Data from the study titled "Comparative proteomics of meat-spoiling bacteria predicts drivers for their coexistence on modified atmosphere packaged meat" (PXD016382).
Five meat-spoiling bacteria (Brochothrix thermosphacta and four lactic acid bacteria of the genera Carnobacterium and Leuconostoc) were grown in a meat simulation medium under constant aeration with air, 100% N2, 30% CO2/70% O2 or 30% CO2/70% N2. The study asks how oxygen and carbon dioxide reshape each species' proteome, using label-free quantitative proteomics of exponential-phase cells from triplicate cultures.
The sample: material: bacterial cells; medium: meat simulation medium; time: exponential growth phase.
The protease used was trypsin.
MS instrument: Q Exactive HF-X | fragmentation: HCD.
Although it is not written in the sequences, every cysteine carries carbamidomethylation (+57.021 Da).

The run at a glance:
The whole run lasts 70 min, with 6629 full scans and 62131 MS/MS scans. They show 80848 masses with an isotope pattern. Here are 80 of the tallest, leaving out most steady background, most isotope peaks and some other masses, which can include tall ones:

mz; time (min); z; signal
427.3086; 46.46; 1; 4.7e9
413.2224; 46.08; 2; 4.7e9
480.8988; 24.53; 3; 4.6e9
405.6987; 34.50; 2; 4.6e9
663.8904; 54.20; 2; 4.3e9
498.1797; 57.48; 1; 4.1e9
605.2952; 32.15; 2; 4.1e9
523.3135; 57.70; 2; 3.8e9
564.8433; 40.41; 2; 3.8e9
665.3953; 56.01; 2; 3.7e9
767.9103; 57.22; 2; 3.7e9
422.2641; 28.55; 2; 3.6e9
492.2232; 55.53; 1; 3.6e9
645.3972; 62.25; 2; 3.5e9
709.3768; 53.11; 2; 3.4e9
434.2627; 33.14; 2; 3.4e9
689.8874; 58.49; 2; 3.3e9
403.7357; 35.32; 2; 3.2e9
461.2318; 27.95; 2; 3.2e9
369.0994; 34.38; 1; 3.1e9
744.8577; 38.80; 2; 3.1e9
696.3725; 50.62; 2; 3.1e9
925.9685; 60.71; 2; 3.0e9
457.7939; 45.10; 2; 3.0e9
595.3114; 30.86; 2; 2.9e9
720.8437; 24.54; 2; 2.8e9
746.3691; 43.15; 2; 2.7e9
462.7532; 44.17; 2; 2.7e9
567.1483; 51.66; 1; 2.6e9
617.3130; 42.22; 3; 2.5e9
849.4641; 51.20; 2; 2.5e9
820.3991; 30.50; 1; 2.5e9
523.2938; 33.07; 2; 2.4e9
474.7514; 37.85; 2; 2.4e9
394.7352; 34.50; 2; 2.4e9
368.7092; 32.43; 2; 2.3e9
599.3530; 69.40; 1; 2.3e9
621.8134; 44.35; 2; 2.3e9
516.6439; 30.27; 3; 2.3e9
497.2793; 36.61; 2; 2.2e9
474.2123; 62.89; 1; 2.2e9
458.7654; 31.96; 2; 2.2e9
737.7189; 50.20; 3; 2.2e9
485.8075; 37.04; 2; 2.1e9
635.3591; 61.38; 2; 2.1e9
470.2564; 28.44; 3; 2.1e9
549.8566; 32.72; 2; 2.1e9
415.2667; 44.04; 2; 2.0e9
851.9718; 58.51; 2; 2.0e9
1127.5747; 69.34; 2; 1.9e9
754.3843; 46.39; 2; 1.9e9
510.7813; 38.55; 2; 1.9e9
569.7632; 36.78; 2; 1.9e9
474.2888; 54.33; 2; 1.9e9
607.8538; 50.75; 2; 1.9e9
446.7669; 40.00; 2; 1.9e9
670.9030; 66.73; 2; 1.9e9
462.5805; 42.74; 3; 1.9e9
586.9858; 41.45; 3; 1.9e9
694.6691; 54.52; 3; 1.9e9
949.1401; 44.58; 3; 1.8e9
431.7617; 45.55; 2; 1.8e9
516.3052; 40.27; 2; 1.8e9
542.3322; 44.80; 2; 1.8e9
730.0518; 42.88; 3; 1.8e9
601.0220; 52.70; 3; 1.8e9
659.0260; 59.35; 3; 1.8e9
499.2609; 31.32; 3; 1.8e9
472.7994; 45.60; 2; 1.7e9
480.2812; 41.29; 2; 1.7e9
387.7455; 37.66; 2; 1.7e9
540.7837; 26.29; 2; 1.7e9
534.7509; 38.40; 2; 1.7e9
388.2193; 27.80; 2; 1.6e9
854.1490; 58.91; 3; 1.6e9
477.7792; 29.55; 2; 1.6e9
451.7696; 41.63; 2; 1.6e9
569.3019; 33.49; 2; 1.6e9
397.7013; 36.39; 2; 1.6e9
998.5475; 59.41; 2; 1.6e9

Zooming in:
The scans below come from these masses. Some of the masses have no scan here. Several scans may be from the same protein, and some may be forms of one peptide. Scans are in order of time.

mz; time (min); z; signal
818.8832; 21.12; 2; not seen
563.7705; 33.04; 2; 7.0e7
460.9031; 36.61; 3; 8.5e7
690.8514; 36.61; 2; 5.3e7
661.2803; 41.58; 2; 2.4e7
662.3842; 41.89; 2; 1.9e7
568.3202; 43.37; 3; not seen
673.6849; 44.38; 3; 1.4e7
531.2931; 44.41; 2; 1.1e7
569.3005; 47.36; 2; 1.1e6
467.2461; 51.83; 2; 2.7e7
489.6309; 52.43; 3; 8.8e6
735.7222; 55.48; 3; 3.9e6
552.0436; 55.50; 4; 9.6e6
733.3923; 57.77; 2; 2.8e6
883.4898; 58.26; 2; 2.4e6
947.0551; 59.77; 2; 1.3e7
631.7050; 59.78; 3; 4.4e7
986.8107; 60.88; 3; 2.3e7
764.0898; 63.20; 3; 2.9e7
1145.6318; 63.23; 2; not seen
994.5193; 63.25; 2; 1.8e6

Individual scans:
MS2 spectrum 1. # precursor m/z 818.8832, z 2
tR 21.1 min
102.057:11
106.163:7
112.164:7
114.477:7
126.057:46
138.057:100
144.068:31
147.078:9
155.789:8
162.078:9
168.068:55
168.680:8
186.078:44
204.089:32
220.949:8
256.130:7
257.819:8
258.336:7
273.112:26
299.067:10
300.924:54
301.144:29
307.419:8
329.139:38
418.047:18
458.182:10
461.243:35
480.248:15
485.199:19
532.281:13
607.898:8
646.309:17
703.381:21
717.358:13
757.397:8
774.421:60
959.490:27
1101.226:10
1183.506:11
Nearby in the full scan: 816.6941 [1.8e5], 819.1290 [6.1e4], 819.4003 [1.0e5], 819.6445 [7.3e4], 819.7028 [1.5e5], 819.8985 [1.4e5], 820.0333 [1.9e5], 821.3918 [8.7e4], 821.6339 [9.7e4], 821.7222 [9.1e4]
Suggested sequence: no reliable match

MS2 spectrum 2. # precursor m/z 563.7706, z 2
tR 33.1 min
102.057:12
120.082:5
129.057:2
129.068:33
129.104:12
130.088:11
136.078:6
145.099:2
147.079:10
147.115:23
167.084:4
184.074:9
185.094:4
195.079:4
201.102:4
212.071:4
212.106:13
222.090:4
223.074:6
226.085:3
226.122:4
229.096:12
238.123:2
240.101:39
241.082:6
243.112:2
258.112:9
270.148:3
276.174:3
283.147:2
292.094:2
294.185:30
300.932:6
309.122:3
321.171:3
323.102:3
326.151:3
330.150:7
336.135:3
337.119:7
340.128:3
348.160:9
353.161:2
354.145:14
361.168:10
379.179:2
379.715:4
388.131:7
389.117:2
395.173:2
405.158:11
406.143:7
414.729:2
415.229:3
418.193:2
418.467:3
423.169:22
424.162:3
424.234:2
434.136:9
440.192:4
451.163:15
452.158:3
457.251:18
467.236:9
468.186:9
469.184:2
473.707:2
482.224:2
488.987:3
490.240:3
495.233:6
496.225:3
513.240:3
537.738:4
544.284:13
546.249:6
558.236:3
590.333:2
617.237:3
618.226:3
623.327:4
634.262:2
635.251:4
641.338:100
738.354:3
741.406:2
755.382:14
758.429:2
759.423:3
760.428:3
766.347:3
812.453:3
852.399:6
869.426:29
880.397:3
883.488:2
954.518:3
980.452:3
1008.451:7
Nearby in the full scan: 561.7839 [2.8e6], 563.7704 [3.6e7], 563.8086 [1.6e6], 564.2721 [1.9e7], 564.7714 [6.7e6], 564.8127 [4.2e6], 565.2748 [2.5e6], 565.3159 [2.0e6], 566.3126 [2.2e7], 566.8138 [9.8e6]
Suggested sequence: EQNNPSYFK (confidence 99%)
Source protein: Ribonucleoside-diphosphate reductase (nrdE, A0AAW9JVT6)
What each peak is:
| m/z | ion |
|---|---|
| 102.057 | a1 |
| 120.082 | immonium F |
| 129.104 | y1-H2O |
| 130.088 | y1-NH3 |
| 136.078 | immonium Y |
| 147.115 | y1 |
| 167.084 | int PS-H2O |
| 185.094 | int PS |
| 201.102 | int NN-CO |
| 212.106 | int NP |
| 229.096 | int NN |
| 240.101 | b2-H2O |
| 241.082 | b2-NH3 |
| 243.112 | int QN |
| 258.112 | b2 |
| 276.174 | y2-H2O |
| 294.185 | y2 |
| 321.171 | y5²⁺ |
| 326.151 | int NNP |
| 330.150 | int PSY-H2O |
| 348.160 | int PSY |
| 354.145 | b3-H2O |
| 457.251 | y3 |
| 468.186 | b4-H2O |
| 490.240 | y8-H2O²⁺ |
| 495.233 | int PSYF |
| 544.284 | y4 |
| 623.327 | y5-H2O |
| 641.338 | y5 |
| 738.354 | y6-NH3 |
| 755.382 | y6 |
| 852.399 | y7-NH3 |
| 869.426 | y7 |
| 980.452 | y8-NH3 |

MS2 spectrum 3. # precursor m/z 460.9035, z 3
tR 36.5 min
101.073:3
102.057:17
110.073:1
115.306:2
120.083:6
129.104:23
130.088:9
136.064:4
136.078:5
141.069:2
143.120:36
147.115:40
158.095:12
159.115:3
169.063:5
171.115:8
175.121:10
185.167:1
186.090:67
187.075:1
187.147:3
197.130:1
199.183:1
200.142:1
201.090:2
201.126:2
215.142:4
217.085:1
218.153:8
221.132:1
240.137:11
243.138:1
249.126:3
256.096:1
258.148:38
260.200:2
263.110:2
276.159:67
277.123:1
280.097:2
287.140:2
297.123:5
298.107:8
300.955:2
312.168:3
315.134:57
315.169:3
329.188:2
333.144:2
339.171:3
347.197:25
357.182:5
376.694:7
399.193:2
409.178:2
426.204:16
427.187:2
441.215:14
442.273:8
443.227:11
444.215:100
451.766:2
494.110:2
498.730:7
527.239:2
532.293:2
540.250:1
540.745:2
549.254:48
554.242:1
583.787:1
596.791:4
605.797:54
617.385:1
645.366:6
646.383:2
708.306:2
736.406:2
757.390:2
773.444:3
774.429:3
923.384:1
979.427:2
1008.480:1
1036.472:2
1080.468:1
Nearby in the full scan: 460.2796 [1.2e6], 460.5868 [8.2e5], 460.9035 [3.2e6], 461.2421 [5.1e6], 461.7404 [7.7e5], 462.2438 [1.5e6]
Suggested sequence: GLITDEERYER (confidence 90%)
Source protein: DNA-directed RNA polymerase subunit beta' (rpoC, A0AAW9JXY1)
What each peak is:
| m/z | ion |
|---|---|
| 102.057 | immonium E |
| 136.078 | immonium Y |
| 143.120 | a2 |
| 158.095 | y1-NH3 |
| 171.115 | b2 |
| 175.121 | y1 |
| 287.140 | y2-NH3 |
| 312.168 | y4²⁺ |
| 376.694 | y5²⁺ |
| 441.215 | y6²⁺ |
| 498.730 | y7²⁺ |
| 540.250 | y8-H2O²⁺ |
| 540.745 | y8-NH3²⁺ |
| 549.254 | y8²⁺ |
| 596.791 | y9-H2O²⁺ |
| 605.797 | y9²⁺ |
| 979.427 | y7-NH3 |
| 1080.468 | y8-NH3 |

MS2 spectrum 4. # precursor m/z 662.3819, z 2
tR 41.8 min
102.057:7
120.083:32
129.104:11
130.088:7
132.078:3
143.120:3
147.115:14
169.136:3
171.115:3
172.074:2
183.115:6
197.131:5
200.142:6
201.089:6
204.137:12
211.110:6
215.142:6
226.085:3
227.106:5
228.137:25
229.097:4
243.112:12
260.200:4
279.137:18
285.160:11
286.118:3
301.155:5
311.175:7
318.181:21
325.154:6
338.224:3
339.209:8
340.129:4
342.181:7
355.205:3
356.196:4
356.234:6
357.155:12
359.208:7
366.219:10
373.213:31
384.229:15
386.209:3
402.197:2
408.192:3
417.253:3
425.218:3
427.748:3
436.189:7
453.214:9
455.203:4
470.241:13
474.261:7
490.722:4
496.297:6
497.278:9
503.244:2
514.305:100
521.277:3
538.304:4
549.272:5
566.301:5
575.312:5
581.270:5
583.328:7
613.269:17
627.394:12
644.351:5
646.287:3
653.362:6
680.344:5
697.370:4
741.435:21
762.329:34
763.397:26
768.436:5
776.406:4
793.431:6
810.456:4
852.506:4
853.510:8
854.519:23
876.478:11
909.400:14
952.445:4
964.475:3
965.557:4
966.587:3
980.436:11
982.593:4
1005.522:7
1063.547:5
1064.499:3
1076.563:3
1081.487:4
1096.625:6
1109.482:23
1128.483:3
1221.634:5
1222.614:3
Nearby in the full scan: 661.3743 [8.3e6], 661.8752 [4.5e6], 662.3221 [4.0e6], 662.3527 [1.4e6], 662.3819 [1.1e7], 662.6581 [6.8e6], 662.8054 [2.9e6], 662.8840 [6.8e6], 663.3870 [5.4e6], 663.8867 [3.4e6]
Suggested sequence: LNNQLNIPVNGK (confidence 99%)
Source protein: Ribonucleoside-diphosphate reductase (nrdE, A0AAW9JVT6)
What each peak is:
| m/z | ion |
|---|---|
| 129.104 | y1-H2O |
| 130.088 | y1-NH3 |
| 147.115 | y1 |
| 200.142 | a2 |
| 204.137 | y2 |
| 211.110 | b2-NH3 |
| 228.137 | b2 |
| 301.155 | y3-NH3 |
| 311.175 | int PVN |
| 318.181 | y3 |
| 325.154 | b3-NH3 |
| 342.181 | b3 |
| 356.196 | int NQL |
| 357.155 | int NNQ |
| 417.253 | y4 |
| 453.214 | b4-NH3 |
| 470.241 | b4 |
| 497.278 | y5-NH3 |
| 514.305 | y5 |
| 566.301 | b5-NH3 |
| 583.328 | b5 |
| 627.394 | y6 |
| 680.344 | b6-NH3 |
| 697.370 | b6 |
| 741.435 | y7 |
| 793.431 | b7-NH3 |
| 810.456 | b7 |
| 854.519 | y8 |
| 965.557 | y9-NH3 |
| 1096.625 | y10 |

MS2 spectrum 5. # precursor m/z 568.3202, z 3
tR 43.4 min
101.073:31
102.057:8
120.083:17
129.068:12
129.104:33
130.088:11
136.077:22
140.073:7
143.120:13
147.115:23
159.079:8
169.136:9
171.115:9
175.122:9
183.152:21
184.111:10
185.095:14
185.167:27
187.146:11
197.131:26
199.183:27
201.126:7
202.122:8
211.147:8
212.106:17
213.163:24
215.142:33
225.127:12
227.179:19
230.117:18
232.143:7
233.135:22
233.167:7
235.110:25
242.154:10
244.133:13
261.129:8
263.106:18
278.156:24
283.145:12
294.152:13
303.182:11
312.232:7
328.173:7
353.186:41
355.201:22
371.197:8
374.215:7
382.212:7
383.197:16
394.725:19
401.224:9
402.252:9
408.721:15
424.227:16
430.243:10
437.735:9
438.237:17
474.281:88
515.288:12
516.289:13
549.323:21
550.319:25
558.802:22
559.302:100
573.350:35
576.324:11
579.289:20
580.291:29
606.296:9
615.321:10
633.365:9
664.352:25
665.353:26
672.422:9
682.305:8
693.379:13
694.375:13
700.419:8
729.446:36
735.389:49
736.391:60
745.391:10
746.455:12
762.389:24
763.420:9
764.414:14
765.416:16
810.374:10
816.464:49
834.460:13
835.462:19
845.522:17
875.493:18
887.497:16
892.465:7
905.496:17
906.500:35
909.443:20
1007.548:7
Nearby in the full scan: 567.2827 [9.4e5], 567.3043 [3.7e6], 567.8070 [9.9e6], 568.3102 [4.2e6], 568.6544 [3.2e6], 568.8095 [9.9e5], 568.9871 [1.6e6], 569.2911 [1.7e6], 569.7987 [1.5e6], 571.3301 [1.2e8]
Suggested sequence: PIKGYEGAASGVVPVMK (confidence 99%)
Source protein: Ribonucleoside-diphosphate reductase (nrdE, A0AAW9JVT6)
What each peak is:
| m/z | ion |
|---|---|
| 102.057 | immonium E |
| 129.104 | y1-H2O |
| 130.088 | y1-NH3 |
| 136.077 | immonium Y |
| 147.115 | y1 |
| 183.152 | a2 |
| 211.147 | b2 |
| 212.106 | int AAS-H2O |
| 230.117 | int AAS |
| 244.133 | int SGV |
| 261.129 | y2-NH3 |
| 278.156 | y2 |
| 328.173 | int PVM |
| 408.721 | b8²⁺ |
| 474.281 | y4 |
| 573.350 | y5 |
| 672.422 | y6 |
| 729.446 | y7 |
| 745.391 | b7 |
| 816.464 | y8 |
| 887.497 | y9 |

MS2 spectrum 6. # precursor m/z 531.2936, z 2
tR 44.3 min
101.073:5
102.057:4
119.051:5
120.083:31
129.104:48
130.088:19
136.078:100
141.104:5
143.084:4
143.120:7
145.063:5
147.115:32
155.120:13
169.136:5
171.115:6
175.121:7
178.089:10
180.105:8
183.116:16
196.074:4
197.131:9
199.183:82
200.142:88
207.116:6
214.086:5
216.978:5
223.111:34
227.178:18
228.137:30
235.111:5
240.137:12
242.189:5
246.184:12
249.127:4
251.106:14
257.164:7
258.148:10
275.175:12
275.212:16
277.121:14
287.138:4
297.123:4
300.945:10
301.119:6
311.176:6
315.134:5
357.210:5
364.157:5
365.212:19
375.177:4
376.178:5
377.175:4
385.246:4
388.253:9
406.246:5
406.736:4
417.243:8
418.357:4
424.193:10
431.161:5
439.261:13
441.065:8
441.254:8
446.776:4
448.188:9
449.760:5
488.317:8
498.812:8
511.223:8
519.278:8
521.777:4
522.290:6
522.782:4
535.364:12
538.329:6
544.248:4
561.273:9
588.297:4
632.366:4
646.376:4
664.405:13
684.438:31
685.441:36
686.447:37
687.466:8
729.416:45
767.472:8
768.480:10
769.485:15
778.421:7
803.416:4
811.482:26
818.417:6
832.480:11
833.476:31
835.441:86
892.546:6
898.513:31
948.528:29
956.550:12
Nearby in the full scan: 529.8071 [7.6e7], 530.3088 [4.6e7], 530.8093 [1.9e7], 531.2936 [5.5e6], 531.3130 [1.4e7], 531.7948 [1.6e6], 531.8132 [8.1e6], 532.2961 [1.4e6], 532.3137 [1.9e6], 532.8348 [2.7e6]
Suggested sequence: YSFEFIKK (confidence 99%)
Source protein: Ribonucleoside-diphosphate reductase (nrdE, A0AAW9JVT6)
What each peak is:
| m/z | ion |
|---|---|
| 102.057 | immonium E |
| 120.083 | immonium F |
| 129.104 | y1-H2O |
| 130.088 | y1-NH3 |
| 136.078 | immonium Y |
| 147.115 | y1 |
| 223.111 | a2 |
| 251.106 | b2 |
| 275.212 | y2 |
| 364.157 | int SFE |
| 406.246 | y6²⁺ |
| 424.193 | int FEF |
| 449.760 | y7²⁺ |
| 511.223 | int SFEF |
| 522.290 | precursor-H2O²⁺ |
| 522.782 | precursor-NH3²⁺ |
| 535.364 | y4 |
| 664.405 | y5 |
| 811.482 | y6 |
| 898.513 | y7 |

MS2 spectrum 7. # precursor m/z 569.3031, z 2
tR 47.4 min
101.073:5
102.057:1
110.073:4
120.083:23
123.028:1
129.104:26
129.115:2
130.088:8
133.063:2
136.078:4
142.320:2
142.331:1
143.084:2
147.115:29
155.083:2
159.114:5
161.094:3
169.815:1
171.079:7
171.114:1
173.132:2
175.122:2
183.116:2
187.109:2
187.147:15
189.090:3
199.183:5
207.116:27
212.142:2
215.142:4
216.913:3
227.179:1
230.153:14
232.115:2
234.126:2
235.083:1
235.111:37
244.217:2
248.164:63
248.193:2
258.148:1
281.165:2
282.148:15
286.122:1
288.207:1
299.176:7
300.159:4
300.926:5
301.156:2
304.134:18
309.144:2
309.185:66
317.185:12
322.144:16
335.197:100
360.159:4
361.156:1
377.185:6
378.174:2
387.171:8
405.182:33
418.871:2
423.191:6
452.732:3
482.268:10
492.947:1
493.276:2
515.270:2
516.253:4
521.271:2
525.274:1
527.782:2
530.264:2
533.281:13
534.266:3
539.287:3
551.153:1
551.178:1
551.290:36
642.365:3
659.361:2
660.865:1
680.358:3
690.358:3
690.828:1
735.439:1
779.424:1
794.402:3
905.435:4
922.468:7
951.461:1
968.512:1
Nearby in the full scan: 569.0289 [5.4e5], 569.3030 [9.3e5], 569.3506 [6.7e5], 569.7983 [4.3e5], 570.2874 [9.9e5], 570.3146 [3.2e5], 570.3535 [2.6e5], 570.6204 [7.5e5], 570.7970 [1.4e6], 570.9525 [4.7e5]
Suggested sequence: TLQNFRPFN selected as M+1 (confidence 80%)
Source protein: Helix-turn-helix domain-containing protein (RAK27_13115, A0AAW9KBP4), if the peptide is right
What each peak is:
| m/z | ion |
|---|---|
| 101.073 | immonium Q |
| 120.083 | immonium F |
| 129.115 | immonium R |
| 133.063 | y1 |
| 187.147 | a2 |
| 215.142 | b2 |
| 360.159 | y3-NH3 |
| 377.185 | y3 |
| 516.253 | y4-NH3 |
| 533.281 | y4 |
| 680.358 | y5 |
| 794.402 | y6 |
| 905.435 | y7-NH3 |
| 922.468 | y7 |

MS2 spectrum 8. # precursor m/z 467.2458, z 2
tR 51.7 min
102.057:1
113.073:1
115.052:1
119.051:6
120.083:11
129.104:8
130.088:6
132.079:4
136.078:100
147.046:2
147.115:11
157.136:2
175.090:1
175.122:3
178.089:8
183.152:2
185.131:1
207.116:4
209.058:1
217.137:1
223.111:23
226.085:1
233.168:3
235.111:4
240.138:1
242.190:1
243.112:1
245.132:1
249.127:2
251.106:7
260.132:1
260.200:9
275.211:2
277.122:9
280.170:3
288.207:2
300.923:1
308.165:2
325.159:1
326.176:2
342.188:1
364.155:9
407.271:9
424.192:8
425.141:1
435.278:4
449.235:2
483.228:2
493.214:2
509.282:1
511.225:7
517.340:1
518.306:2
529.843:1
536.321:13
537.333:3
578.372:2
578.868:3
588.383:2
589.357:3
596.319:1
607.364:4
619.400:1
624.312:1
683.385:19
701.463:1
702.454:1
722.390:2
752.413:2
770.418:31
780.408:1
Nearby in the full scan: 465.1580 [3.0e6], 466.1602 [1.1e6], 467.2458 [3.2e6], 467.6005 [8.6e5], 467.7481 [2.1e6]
Compared with scan 6, this peptide measures about 128.10 Da lighter. Shared peaks include that scan's b2 and y1. Shifted by that mass: that scan's y4 to 407.271 (y3 here), y6 to 683.385 (y5 here), y7 to 770.418 (y6 here).
Suggested sequence: YSFEFIK (confidence 98%)
Source protein: Ribonucleoside-diphosphate reductase (nrdE, A0AAW9JVT6)
What each peak is:
| m/z | ion |
|---|---|
| 102.057 | immonium E |
| 120.083 | immonium F |
| 129.104 | y1-H2O |
| 130.088 | y1-NH3 |
| 136.078 | immonium Y |
| 147.115 | y1 |
| 207.116 | int SF-CO |
| 223.111 | a2 |
| 235.111 | int SF |
| 242.190 | y2-H2O |
| 249.127 | int FE-CO |
| 251.106 | b2 |
| 260.200 | y2 |
| 277.122 | int FE |
| 364.155 | int SFE |
| 407.271 | y3 |
| 424.192 | int FEF |
| 511.225 | int SFEF |
| 518.306 | y4-H2O |
| 683.385 | y5 |
| 752.413 | y6-H2O |
| 770.418 | y6 |

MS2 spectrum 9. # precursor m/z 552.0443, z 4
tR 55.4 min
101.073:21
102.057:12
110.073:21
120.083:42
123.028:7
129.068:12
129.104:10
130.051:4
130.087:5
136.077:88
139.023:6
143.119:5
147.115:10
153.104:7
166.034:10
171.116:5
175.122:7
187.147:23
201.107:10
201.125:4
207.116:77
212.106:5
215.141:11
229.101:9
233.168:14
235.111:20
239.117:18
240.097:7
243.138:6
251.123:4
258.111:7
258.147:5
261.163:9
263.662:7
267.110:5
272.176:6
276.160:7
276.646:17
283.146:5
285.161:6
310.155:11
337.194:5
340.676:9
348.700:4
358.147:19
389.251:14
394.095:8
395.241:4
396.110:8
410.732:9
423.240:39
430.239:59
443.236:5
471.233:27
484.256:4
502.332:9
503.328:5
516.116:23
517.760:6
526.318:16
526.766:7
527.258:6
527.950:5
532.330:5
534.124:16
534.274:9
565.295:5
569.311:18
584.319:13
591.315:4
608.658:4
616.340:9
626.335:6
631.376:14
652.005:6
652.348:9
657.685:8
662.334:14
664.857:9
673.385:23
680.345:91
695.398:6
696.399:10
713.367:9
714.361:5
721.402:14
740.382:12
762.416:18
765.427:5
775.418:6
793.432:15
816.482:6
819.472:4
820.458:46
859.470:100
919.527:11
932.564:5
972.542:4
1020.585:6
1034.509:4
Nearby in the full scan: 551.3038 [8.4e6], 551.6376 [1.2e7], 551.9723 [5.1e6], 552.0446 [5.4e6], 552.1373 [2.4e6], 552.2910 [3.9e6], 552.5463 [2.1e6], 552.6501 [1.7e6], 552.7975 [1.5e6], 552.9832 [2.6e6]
Suggested sequence: AYFLEHVNPNTVFFHTLR (confidence 99%)
Source protein: Ribonucleoside-diphosphate reductase (nrdE, A0AAW9JVT6)
What each peak is:
| m/z | ion |
|---|---|
| 102.057 | immonium E |
| 110.073 | immonium H |
| 120.083 | immonium F |
| 136.077 | immonium Y |
| 175.122 | y1 |
| 207.116 | a2 |
| 235.111 | b2 |
| 263.662 | y4²⁺ |
| 337.194 | y5²⁺ |
| 389.251 | y3 |
| 410.732 | y6²⁺ |
| 526.318 | y4 |
| 527.258 | b9-H2O²⁺ |
| 527.950 | y13³⁺ |
| 608.658 | y15³⁺ |
| 616.340 | y10²⁺ |
| 657.685 | y16³⁺ |
| 664.857 | y11-NH3²⁺ |
| 673.385 | y5 |
| 820.458 | y6 |
| 919.527 | y7 |
| 1020.585 | y8 |
Probable co-eluting peptide: HTALEQLPMELIEK (3+, m/z 551.30): y1 147.115, b2 239.117, y2 276.160, b3 310.155, b4 423.240, y4 502.332, y5 631.376, b6 680.345, y6 762.416, b7 793.432, y7 859.470

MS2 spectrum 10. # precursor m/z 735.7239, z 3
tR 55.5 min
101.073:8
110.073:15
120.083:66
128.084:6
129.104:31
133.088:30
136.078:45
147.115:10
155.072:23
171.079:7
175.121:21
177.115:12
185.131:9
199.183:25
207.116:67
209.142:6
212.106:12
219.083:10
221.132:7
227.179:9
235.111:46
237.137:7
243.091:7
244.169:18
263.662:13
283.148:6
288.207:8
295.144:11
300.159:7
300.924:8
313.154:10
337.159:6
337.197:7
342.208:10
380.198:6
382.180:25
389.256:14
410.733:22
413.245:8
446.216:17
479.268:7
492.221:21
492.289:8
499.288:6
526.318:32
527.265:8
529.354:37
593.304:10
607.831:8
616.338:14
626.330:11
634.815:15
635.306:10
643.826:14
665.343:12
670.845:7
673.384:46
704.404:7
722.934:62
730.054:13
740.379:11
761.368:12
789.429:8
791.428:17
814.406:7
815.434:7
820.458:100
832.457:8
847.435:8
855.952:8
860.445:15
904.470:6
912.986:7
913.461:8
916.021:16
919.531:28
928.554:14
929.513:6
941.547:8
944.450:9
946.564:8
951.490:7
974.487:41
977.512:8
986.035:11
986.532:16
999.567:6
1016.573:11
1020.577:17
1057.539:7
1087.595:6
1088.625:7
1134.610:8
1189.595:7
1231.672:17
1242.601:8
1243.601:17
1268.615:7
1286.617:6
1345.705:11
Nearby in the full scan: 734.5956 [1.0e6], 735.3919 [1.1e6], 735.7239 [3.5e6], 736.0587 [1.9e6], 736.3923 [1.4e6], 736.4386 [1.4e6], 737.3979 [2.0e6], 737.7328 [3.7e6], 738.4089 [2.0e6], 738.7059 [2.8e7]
The same neutral mass as scan 9, in a different charge state and at about the same time. Shared peaks include that scan's y4²⁺, y5, y5²⁺, y6, y6²⁺, y7, y8 and y10²⁺.
Suggested sequence: AYFLEHVNPNTVFFHTLR (confidence 99%)
Source protein: Ribonucleoside-diphosphate reductase (nrdE, A0AAW9JVT6)
What each peak is:
| m/z | ion |
|---|---|
| 110.073 | immonium H |
| 120.083 | immonium F |
| 136.078 | immonium Y |
| 175.121 | y1 |
| 207.116 | a2 |
| 209.142 | int HV-CO |
| 212.106 | int NP |
| 235.111 | b2 |
| 237.137 | int HV |
| 263.662 | y4²⁺ |
| 288.207 | y2 |
| 295.144 | int PNT-H2O |
| 313.154 | int PNT |
| 337.197 | y5²⁺ |
| 380.198 | int LEH |
| 382.180 | b3 |
| 389.256 | y3 |
| 410.733 | y6²⁺ |
| 479.268 | int LEHV |
| 526.318 | y4 |
| 527.265 | b9-H2O²⁺ |
| 593.304 | b10²⁺ |
| 607.831 | y10-NH3²⁺ |
| 616.338 | y10²⁺ |
| 634.815 | b11-H2O²⁺ |
| 635.306 | b11-NH3²⁺ |
| 643.826 | b11²⁺ |
| 673.384 | y5 |
| 730.054 | precursor-NH3³⁺ |
| 761.368 | b6 |
| 791.428 | y13²⁺ |
| 820.458 | y6 |
| 847.435 | y14-NH3²⁺ |
| 855.952 | y14²⁺ |
| 860.445 | b7 |
| 919.531 | y7 |
| 974.487 | b8 |
| 977.512 | y16-NH3²⁺ |
| 986.035 | y16²⁺ |
| 986.532 | y16²⁺+i |
| 1020.577 | y8 |
| 1134.610 | y9 |
| 1231.672 | y10 |
| 1268.615 | b11-H2O |
| 1286.617 | b11 |
| 1345.705 | y11 |

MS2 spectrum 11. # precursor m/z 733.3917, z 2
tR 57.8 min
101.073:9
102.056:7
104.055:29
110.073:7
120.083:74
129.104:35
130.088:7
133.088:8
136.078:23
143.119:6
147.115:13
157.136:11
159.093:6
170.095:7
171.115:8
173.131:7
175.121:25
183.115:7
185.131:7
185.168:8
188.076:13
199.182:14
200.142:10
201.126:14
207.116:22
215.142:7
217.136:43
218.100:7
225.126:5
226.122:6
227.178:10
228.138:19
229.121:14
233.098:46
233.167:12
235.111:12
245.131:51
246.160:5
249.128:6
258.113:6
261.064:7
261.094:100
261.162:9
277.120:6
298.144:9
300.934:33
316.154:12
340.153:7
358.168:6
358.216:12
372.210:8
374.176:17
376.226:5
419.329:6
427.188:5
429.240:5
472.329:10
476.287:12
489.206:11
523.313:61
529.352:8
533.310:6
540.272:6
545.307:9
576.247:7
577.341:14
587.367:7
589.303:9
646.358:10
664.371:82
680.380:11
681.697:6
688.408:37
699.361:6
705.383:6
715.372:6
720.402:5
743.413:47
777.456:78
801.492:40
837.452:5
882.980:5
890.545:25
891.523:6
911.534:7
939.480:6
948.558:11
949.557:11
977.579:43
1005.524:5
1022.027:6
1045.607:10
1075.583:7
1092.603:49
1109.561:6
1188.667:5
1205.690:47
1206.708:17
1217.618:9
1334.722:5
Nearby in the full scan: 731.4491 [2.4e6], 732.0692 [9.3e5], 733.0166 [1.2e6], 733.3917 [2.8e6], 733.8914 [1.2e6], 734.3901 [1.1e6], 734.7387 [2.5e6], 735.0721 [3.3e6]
Suggested sequence: MELDSLLSTSTLR (confidence 99%)
Source protein: Helix-turn-helix domain-containing protein (RAK27_13115, A0AAW9KBP4)
What each peak is:
| m/z | ion |
|---|---|
| 102.056 | immonium E |
| 104.055 | immonium M |
| 175.121 | y1 |
| 233.098 | a2 |
| 261.094 | b2 |
| 298.144 | int LDS-H2O |
| 316.154 | int LDS |
| 340.153 | int ELD-H2O |
| 358.168 | int ELD |
| 374.176 | b3 |
| 429.240 | int LDSL |
| 476.287 | y4 |
| 489.206 | b4 |
| 576.247 | b5 |
| 577.341 | y5 |
| 646.358 | y6-H2O |
| 664.371 | y6 |
| 777.456 | y7 |
| 890.545 | y8 |
| 977.579 | y9 |
| 1075.583 | y10-NH3 |
| 1092.603 | y10 |
| 1188.667 | y11-NH3 |
| 1205.690 | y11 |
| 1334.722 | y12 |

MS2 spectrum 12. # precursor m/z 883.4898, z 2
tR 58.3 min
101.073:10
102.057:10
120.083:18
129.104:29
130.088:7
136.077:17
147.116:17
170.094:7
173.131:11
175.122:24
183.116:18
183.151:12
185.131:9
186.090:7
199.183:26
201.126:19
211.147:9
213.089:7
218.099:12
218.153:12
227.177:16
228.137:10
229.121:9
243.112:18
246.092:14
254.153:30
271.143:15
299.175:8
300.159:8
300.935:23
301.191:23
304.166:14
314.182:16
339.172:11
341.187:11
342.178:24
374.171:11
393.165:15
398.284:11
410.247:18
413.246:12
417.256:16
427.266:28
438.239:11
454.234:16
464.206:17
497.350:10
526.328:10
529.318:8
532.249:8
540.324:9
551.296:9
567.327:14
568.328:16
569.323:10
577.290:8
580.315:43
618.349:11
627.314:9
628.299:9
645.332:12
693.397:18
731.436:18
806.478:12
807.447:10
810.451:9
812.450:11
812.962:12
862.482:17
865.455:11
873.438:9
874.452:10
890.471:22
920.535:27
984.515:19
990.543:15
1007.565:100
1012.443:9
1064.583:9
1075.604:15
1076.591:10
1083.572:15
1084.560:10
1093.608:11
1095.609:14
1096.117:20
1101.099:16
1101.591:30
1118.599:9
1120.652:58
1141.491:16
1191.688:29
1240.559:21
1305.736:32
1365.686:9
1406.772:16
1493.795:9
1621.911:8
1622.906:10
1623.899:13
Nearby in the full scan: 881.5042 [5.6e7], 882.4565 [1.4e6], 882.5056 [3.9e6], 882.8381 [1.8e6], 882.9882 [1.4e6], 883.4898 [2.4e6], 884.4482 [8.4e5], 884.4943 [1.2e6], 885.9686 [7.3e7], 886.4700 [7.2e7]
Suggested sequence: LSASTNAISNLIYLER selected as M+1 (confidence 99%)
Source protein: Helix-turn-helix domain-containing protein (RAK27_13115, A0AAW9KBP4)
What each peak is:
| m/z | ion |
|---|---|
| 102.057 | immonium E |
| 136.077 | immonium Y |
| 173.131 | a2 |
| 175.122 | y1 |
| 183.116 | b2-H2O |
| 201.126 | b2 |
| 254.153 | b3-H2O |
| 299.175 | int NAI |
| 304.166 | y2 |
| 341.187 | b4-H2O |
| 374.171 | int ASTN |
| 417.256 | y3 |
| 580.315 | y4 |
| 627.314 | b7-H2O |
| 628.299 | b7-NH3 |
| 645.332 | b7 |
| 693.397 | y5 |
| 806.478 | y6 |
| 920.535 | y7 |
| 990.543 | y8-NH3 |
| 1007.565 | y8 |
| 1120.652 | y9 |
| 1191.688 | y10 |
| 1305.736 | y11 |
| 1406.772 | y12 |
| 1493.795 | y13 |

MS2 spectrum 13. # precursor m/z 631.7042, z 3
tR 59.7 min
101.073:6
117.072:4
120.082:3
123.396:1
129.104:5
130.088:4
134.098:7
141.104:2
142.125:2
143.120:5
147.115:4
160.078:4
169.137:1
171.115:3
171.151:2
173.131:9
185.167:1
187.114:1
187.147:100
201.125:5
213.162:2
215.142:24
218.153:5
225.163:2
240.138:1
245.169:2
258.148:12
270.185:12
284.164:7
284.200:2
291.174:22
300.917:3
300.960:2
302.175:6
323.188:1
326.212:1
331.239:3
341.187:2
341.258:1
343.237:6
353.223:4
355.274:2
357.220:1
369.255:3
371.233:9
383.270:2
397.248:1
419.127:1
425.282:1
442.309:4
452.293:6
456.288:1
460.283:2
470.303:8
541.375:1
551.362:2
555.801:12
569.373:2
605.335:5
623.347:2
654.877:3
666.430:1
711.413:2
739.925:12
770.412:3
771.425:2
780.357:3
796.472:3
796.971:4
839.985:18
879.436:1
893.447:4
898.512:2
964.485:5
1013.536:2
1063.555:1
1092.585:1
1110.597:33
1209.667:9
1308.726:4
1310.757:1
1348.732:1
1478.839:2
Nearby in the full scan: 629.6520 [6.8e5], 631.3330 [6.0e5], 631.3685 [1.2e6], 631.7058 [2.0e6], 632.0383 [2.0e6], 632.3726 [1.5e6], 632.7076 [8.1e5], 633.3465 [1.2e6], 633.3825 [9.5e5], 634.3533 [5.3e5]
Suggested sequence: TLSLGLVVPDKFYELAK (confidence 99%)
Source protein: Ribonucleoside-diphosphate reductase (nrdE, A0AAW9JVT6)
What each peak is:
| m/z | ion |
|---|---|
| 120.082 | immonium F |
| 129.104 | y1-H2O |
| 130.088 | y1-NH3 |
| 143.120 | int LG-CO |
| 147.115 | y1 |
| 171.115 | int LG |
| 185.167 | int LV-CO |
| 187.147 | a2 |
| 201.125 | y2-NH3 |
| 213.162 | int LV |
| 215.142 | b2 |
| 218.153 | y2 |
| 240.138 | int SLG-H2O |
| 258.148 | int SLG |
| 270.185 | int GLV |
| 284.164 | b3-H2O |
| 284.200 | int LGL |
| 302.175 | b3 |
| 331.239 | y3 |
| 341.187 | int PDK |
| 369.255 | int GLVV |
| 371.233 | int LSLG |
| 383.270 | int LGLV |
| 397.248 | b4-H2O |
| 460.283 | y4 |
| 555.801 | y9²⁺ |
| 605.335 | y10²⁺ |
| 623.347 | y5 |
| 654.877 | y11²⁺ |
| 666.430 | b7-H2O |
| 711.413 | y12²⁺ |
| 739.925 | y13²⁺ |
| 770.412 | y6 |
| 796.472 | y14²⁺ |
| 796.971 | y14²⁺+i |
| 839.985 | y15²⁺ |
| 898.512 | y7 |
| 1013.536 | y8 |
| 1092.585 | y9-H2O |
| 1110.597 | y9 |
| 1209.667 | y10 |
| 1308.726 | y11 |
| 1478.839 | y13 |

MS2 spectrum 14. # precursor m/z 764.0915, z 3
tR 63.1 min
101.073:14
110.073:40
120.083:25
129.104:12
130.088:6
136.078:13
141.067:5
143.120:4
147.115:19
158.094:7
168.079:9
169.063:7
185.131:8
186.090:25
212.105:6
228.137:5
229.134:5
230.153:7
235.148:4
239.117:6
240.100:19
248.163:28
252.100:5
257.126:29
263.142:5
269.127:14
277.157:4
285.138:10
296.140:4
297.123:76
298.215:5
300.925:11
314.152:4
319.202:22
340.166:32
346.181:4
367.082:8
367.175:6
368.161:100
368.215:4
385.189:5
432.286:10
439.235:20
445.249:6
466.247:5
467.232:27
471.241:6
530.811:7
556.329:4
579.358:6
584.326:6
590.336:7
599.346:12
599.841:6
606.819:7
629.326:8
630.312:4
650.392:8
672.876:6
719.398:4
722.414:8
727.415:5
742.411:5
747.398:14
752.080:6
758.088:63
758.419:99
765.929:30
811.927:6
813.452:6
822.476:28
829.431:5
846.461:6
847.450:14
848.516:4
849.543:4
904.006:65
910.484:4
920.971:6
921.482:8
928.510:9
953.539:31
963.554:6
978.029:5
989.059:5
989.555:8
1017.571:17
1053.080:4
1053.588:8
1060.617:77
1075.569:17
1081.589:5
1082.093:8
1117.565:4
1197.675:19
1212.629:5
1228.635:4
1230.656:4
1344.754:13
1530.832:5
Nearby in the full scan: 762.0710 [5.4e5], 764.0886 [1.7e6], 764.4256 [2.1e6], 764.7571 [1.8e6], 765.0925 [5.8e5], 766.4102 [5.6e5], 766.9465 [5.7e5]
Suggested sequence: QGAGAVYLSVFHPDVVAFLATK (confidence 99%)
Source protein: Ribonucleoside-diphosphate reductase (nrdE, A0AAW9JVT6)
What each peak is:
| m/z | ion |
|---|---|
| 101.073 | a1 |
| 110.073 | immonium H |
| 120.083 | immonium F |
| 129.104 | y1-H2O |
| 130.088 | y1-NH3 |
| 136.078 | immonium Y |
| 147.115 | y1 |
| 158.094 | a2 |
| 168.079 | b2-H2O |
| 169.063 | b2-NH3 |
| 185.131 | int LA |
| 186.090 | b2 |
| 228.137 | int GAV |
| 229.134 | a3 |
| 230.153 | y2-H2O |
| 235.148 | int VY-CO |
| 239.117 | b3-H2O |
| 240.100 | b3-NH3 |
| 248.163 | y2 |
| 257.126 | b3 |
| 263.142 | int VY |
| 277.157 | int YL |
| 285.138 | int FH |
| 296.140 | b4-H2O |
| 297.123 | b4-NH3 |
| 314.152 | b4 |
| 319.202 | y3 |
| 367.175 | b5-H2O |
| 368.161 | b5-NH3 |
| 385.189 | b5 |
| 432.286 | y4 |
| 466.247 | b6-H2O |
| 467.232 | b6-NH3 |
| 471.241 | int SVFH |
| 530.811 | y10²⁺ |
| 579.358 | y5 |
| 590.336 | y11-H2O²⁺ |
| 599.346 | y11²⁺ |
| 606.819 | b12-H2O²⁺ |
| 650.392 | y6 |
| 672.876 | y12²⁺ |
| 722.414 | y13²⁺ |
| 758.088 | precursor-H2O³⁺ |
| 758.419 | precursor-NH3³⁺ |
| 765.929 | y14²⁺ |
| 811.927 | b16-H2O²⁺ |
| 822.476 | y15²⁺ |
| 829.431 | b9-H2O |
| 847.450 | b17-H2O²⁺ |
| 904.006 | y16²⁺ |
| 920.971 | b18-H2O²⁺ |
| 921.482 | b18-NH3²⁺ |
| 928.510 | b10-H2O |
| 953.539 | y17²⁺ |
| 963.554 | y9 |
| 978.029 | b19-NH3²⁺ |
| 989.059 | y18²⁺ |
| 989.555 | y18²⁺+i |
| 1017.571 | y19²⁺ |
| 1053.080 | y20²⁺ |
| 1053.588 | y20²⁺+i |
| 1060.617 | y10 |
| 1075.569 | b11-H2O |
| 1081.589 | y21²⁺ |
| 1082.093 | y21²⁺+i |
| 1197.675 | y11 |
| 1212.629 | b12-H2O |
| 1230.656 | b12 |
| 1344.754 | y12 |
| 1530.832 | y14 |

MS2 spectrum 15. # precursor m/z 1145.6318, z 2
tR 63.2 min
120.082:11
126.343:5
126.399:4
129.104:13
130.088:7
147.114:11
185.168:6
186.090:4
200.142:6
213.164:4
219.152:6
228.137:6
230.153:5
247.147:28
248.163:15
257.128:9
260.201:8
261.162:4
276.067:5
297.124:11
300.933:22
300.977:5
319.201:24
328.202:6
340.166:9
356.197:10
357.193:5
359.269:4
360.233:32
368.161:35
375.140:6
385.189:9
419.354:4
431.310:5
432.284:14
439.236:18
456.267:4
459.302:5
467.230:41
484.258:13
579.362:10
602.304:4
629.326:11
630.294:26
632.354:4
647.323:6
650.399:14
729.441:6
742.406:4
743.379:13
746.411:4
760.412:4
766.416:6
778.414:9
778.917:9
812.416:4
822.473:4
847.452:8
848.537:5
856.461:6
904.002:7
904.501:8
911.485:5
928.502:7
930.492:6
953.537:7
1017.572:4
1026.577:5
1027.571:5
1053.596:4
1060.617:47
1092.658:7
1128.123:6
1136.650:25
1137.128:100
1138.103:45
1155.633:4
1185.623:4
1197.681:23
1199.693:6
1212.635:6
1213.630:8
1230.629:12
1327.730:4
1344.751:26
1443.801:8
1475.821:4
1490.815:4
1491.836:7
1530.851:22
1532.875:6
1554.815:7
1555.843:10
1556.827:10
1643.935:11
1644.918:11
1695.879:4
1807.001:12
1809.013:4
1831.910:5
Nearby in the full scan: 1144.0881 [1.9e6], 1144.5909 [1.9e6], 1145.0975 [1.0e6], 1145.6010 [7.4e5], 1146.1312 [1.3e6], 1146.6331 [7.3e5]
The same neutral mass as scan 14, at another charge and at about the same time. The peaks in common include scan 14's y10, y11, y12, y14, y15²⁺, y16²⁺, y17²⁺ and y19²⁺.
Suggested sequence: QGAGAVYLSVFHPDVVAFLATK (confidence 99%)
Source protein: Ribonucleoside-diphosphate reductase (nrdE, A0AAW9JVT6)
What each peak is:
| m/z | ion |
|---|---|
| 120.082 | immonium F |
| 129.104 | y1-H2O |
| 130.088 | y1-NH3 |
| 147.114 | y1 |
| 186.090 | b2 |
| 219.152 | int VF-CO |
| 228.137 | int GAV |
| 230.153 | y2-H2O |
| 247.147 | int VF |
| 248.163 | y2 |
| 257.128 | b3 |
| 261.162 | int FL |
| 297.124 | b4-NH3 |
| 319.201 | y3 |
| 357.193 | a5 |
| 368.161 | b5-NH3 |
| 385.189 | b5 |
| 432.284 | y4 |
| 467.230 | b6-NH3 |
| 484.258 | b6 |
| 579.362 | y5 |
| 630.294 | b7-NH3 |
| 647.323 | b7 |
| 650.399 | y6 |
| 742.406 | b8-H2O |
| 743.379 | b8-NH3 |
| 760.412 | b8 |
| 812.416 | b16-NH3²⁺ |
| 822.473 | y15²⁺ |
| 847.452 | b17-H2O²⁺ |
| 848.537 | y8 |
| 856.461 | b17²⁺ |
| 904.002 | y16²⁺ |
| 904.501 | y16²⁺+i |
| 928.502 | b10-H2O |
| 953.537 | y17²⁺ |
| 1017.572 | y19²⁺ |
| 1060.617 | y10 |
| 1137.128 | precursor-NH3²⁺ |
| 1197.681 | y11 |
| 1212.635 | b12-H2O |
| 1213.630 | b12-NH3 |
| 1230.629 | b12 |
| 1327.730 | y12-NH3 |
| 1344.751 | y12 |
| 1443.801 | y13 |
| 1530.851 | y14 |
| 1643.935 | y15 |
| 1807.001 | y16 |

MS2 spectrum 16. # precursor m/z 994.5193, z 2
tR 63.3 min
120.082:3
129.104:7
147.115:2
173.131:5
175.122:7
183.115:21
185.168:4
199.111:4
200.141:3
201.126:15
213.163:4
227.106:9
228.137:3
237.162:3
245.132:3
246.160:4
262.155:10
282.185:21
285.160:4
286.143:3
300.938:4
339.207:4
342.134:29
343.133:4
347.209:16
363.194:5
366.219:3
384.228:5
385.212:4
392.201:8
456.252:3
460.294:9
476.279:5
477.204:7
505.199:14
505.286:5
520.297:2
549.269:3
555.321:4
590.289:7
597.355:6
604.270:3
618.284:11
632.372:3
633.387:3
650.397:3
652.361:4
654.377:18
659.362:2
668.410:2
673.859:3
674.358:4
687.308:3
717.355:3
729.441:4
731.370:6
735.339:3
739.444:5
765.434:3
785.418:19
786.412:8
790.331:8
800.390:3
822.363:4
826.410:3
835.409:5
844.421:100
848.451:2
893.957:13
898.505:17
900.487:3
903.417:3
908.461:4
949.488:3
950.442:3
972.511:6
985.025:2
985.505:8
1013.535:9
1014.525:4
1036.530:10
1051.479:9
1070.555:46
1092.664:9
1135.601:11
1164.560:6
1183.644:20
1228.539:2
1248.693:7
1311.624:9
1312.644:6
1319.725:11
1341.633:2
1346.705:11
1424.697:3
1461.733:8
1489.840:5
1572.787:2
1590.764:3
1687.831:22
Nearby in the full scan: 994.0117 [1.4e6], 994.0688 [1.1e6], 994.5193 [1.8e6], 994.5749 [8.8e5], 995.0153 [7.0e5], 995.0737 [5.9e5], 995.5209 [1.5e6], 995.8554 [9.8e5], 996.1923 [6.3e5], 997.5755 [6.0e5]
Suggested sequence: unidentified

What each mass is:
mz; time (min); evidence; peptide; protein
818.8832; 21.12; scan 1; unassigned; -
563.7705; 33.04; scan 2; EQNNPSYFK; nrdE
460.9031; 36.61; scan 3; GLITDEERYER; rpoC
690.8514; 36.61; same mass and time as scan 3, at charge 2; GLITDEERYER; rpoC
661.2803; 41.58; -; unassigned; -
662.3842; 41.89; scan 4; LNNQLNIPVNGK; nrdE
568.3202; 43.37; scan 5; PIKGYEGAASGVVPVMK; nrdE
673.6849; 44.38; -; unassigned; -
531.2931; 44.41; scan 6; YSFEFIKK; nrdE
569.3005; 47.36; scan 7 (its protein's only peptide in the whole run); TLQNFRPFN selected as M+1 (uncertain); Helix-turn-helix domain-containing protein (A0AAW9KBP4), if the peptide is right (rests on one peptide)
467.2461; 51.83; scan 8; YSFEFIK; nrdE
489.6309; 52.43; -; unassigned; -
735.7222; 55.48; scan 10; AYFLEHVNPNTVFFHTLR; nrdE
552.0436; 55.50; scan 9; AYFLEHVNPNTVFFHTLR; nrdE
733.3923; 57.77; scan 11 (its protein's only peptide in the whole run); MELDSLLSTSTLR; Helix-turn-helix domain-containing protein (A0AAW9KBP4) (rests on one peptide)
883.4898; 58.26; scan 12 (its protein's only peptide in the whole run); LSASTNAISNLIYLER selected as M+1; Helix-turn-helix domain-containing protein (A0AAW9KBP4) (rests on one peptide)
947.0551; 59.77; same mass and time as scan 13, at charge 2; TLSLGLVVPDKFYELAK; nrdE
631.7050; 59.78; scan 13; TLSLGLVVPDKFYELAK; nrdE
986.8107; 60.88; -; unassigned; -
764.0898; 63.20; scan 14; QGAGAVYLSVFHPDVVAFLATK; nrdE
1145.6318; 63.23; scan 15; QGAGAVYLSVFHPDVVAFLATK; nrdE
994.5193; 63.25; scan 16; unassigned; -

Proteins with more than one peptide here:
- Scans 2, 4, 5, 6, 8, 9, 10, 13, 14 and 15: 8 peptides of Ribonucleoside-diphosphate reductase (nrdE, A0AAW9JVT6). These scans cover residues 9-29, 41-58, 78-85, 218-234, 250-271 and 283-299 of its 724 residues.
- Scans 11 and 12: 2 peptides of Helix-turn-helix domain-containing protein (RAK27_13115, A0AAW9KBP4). These scans cover residues 1-13 and 75-90 of its 502 residues. Scan 7 may belong here too.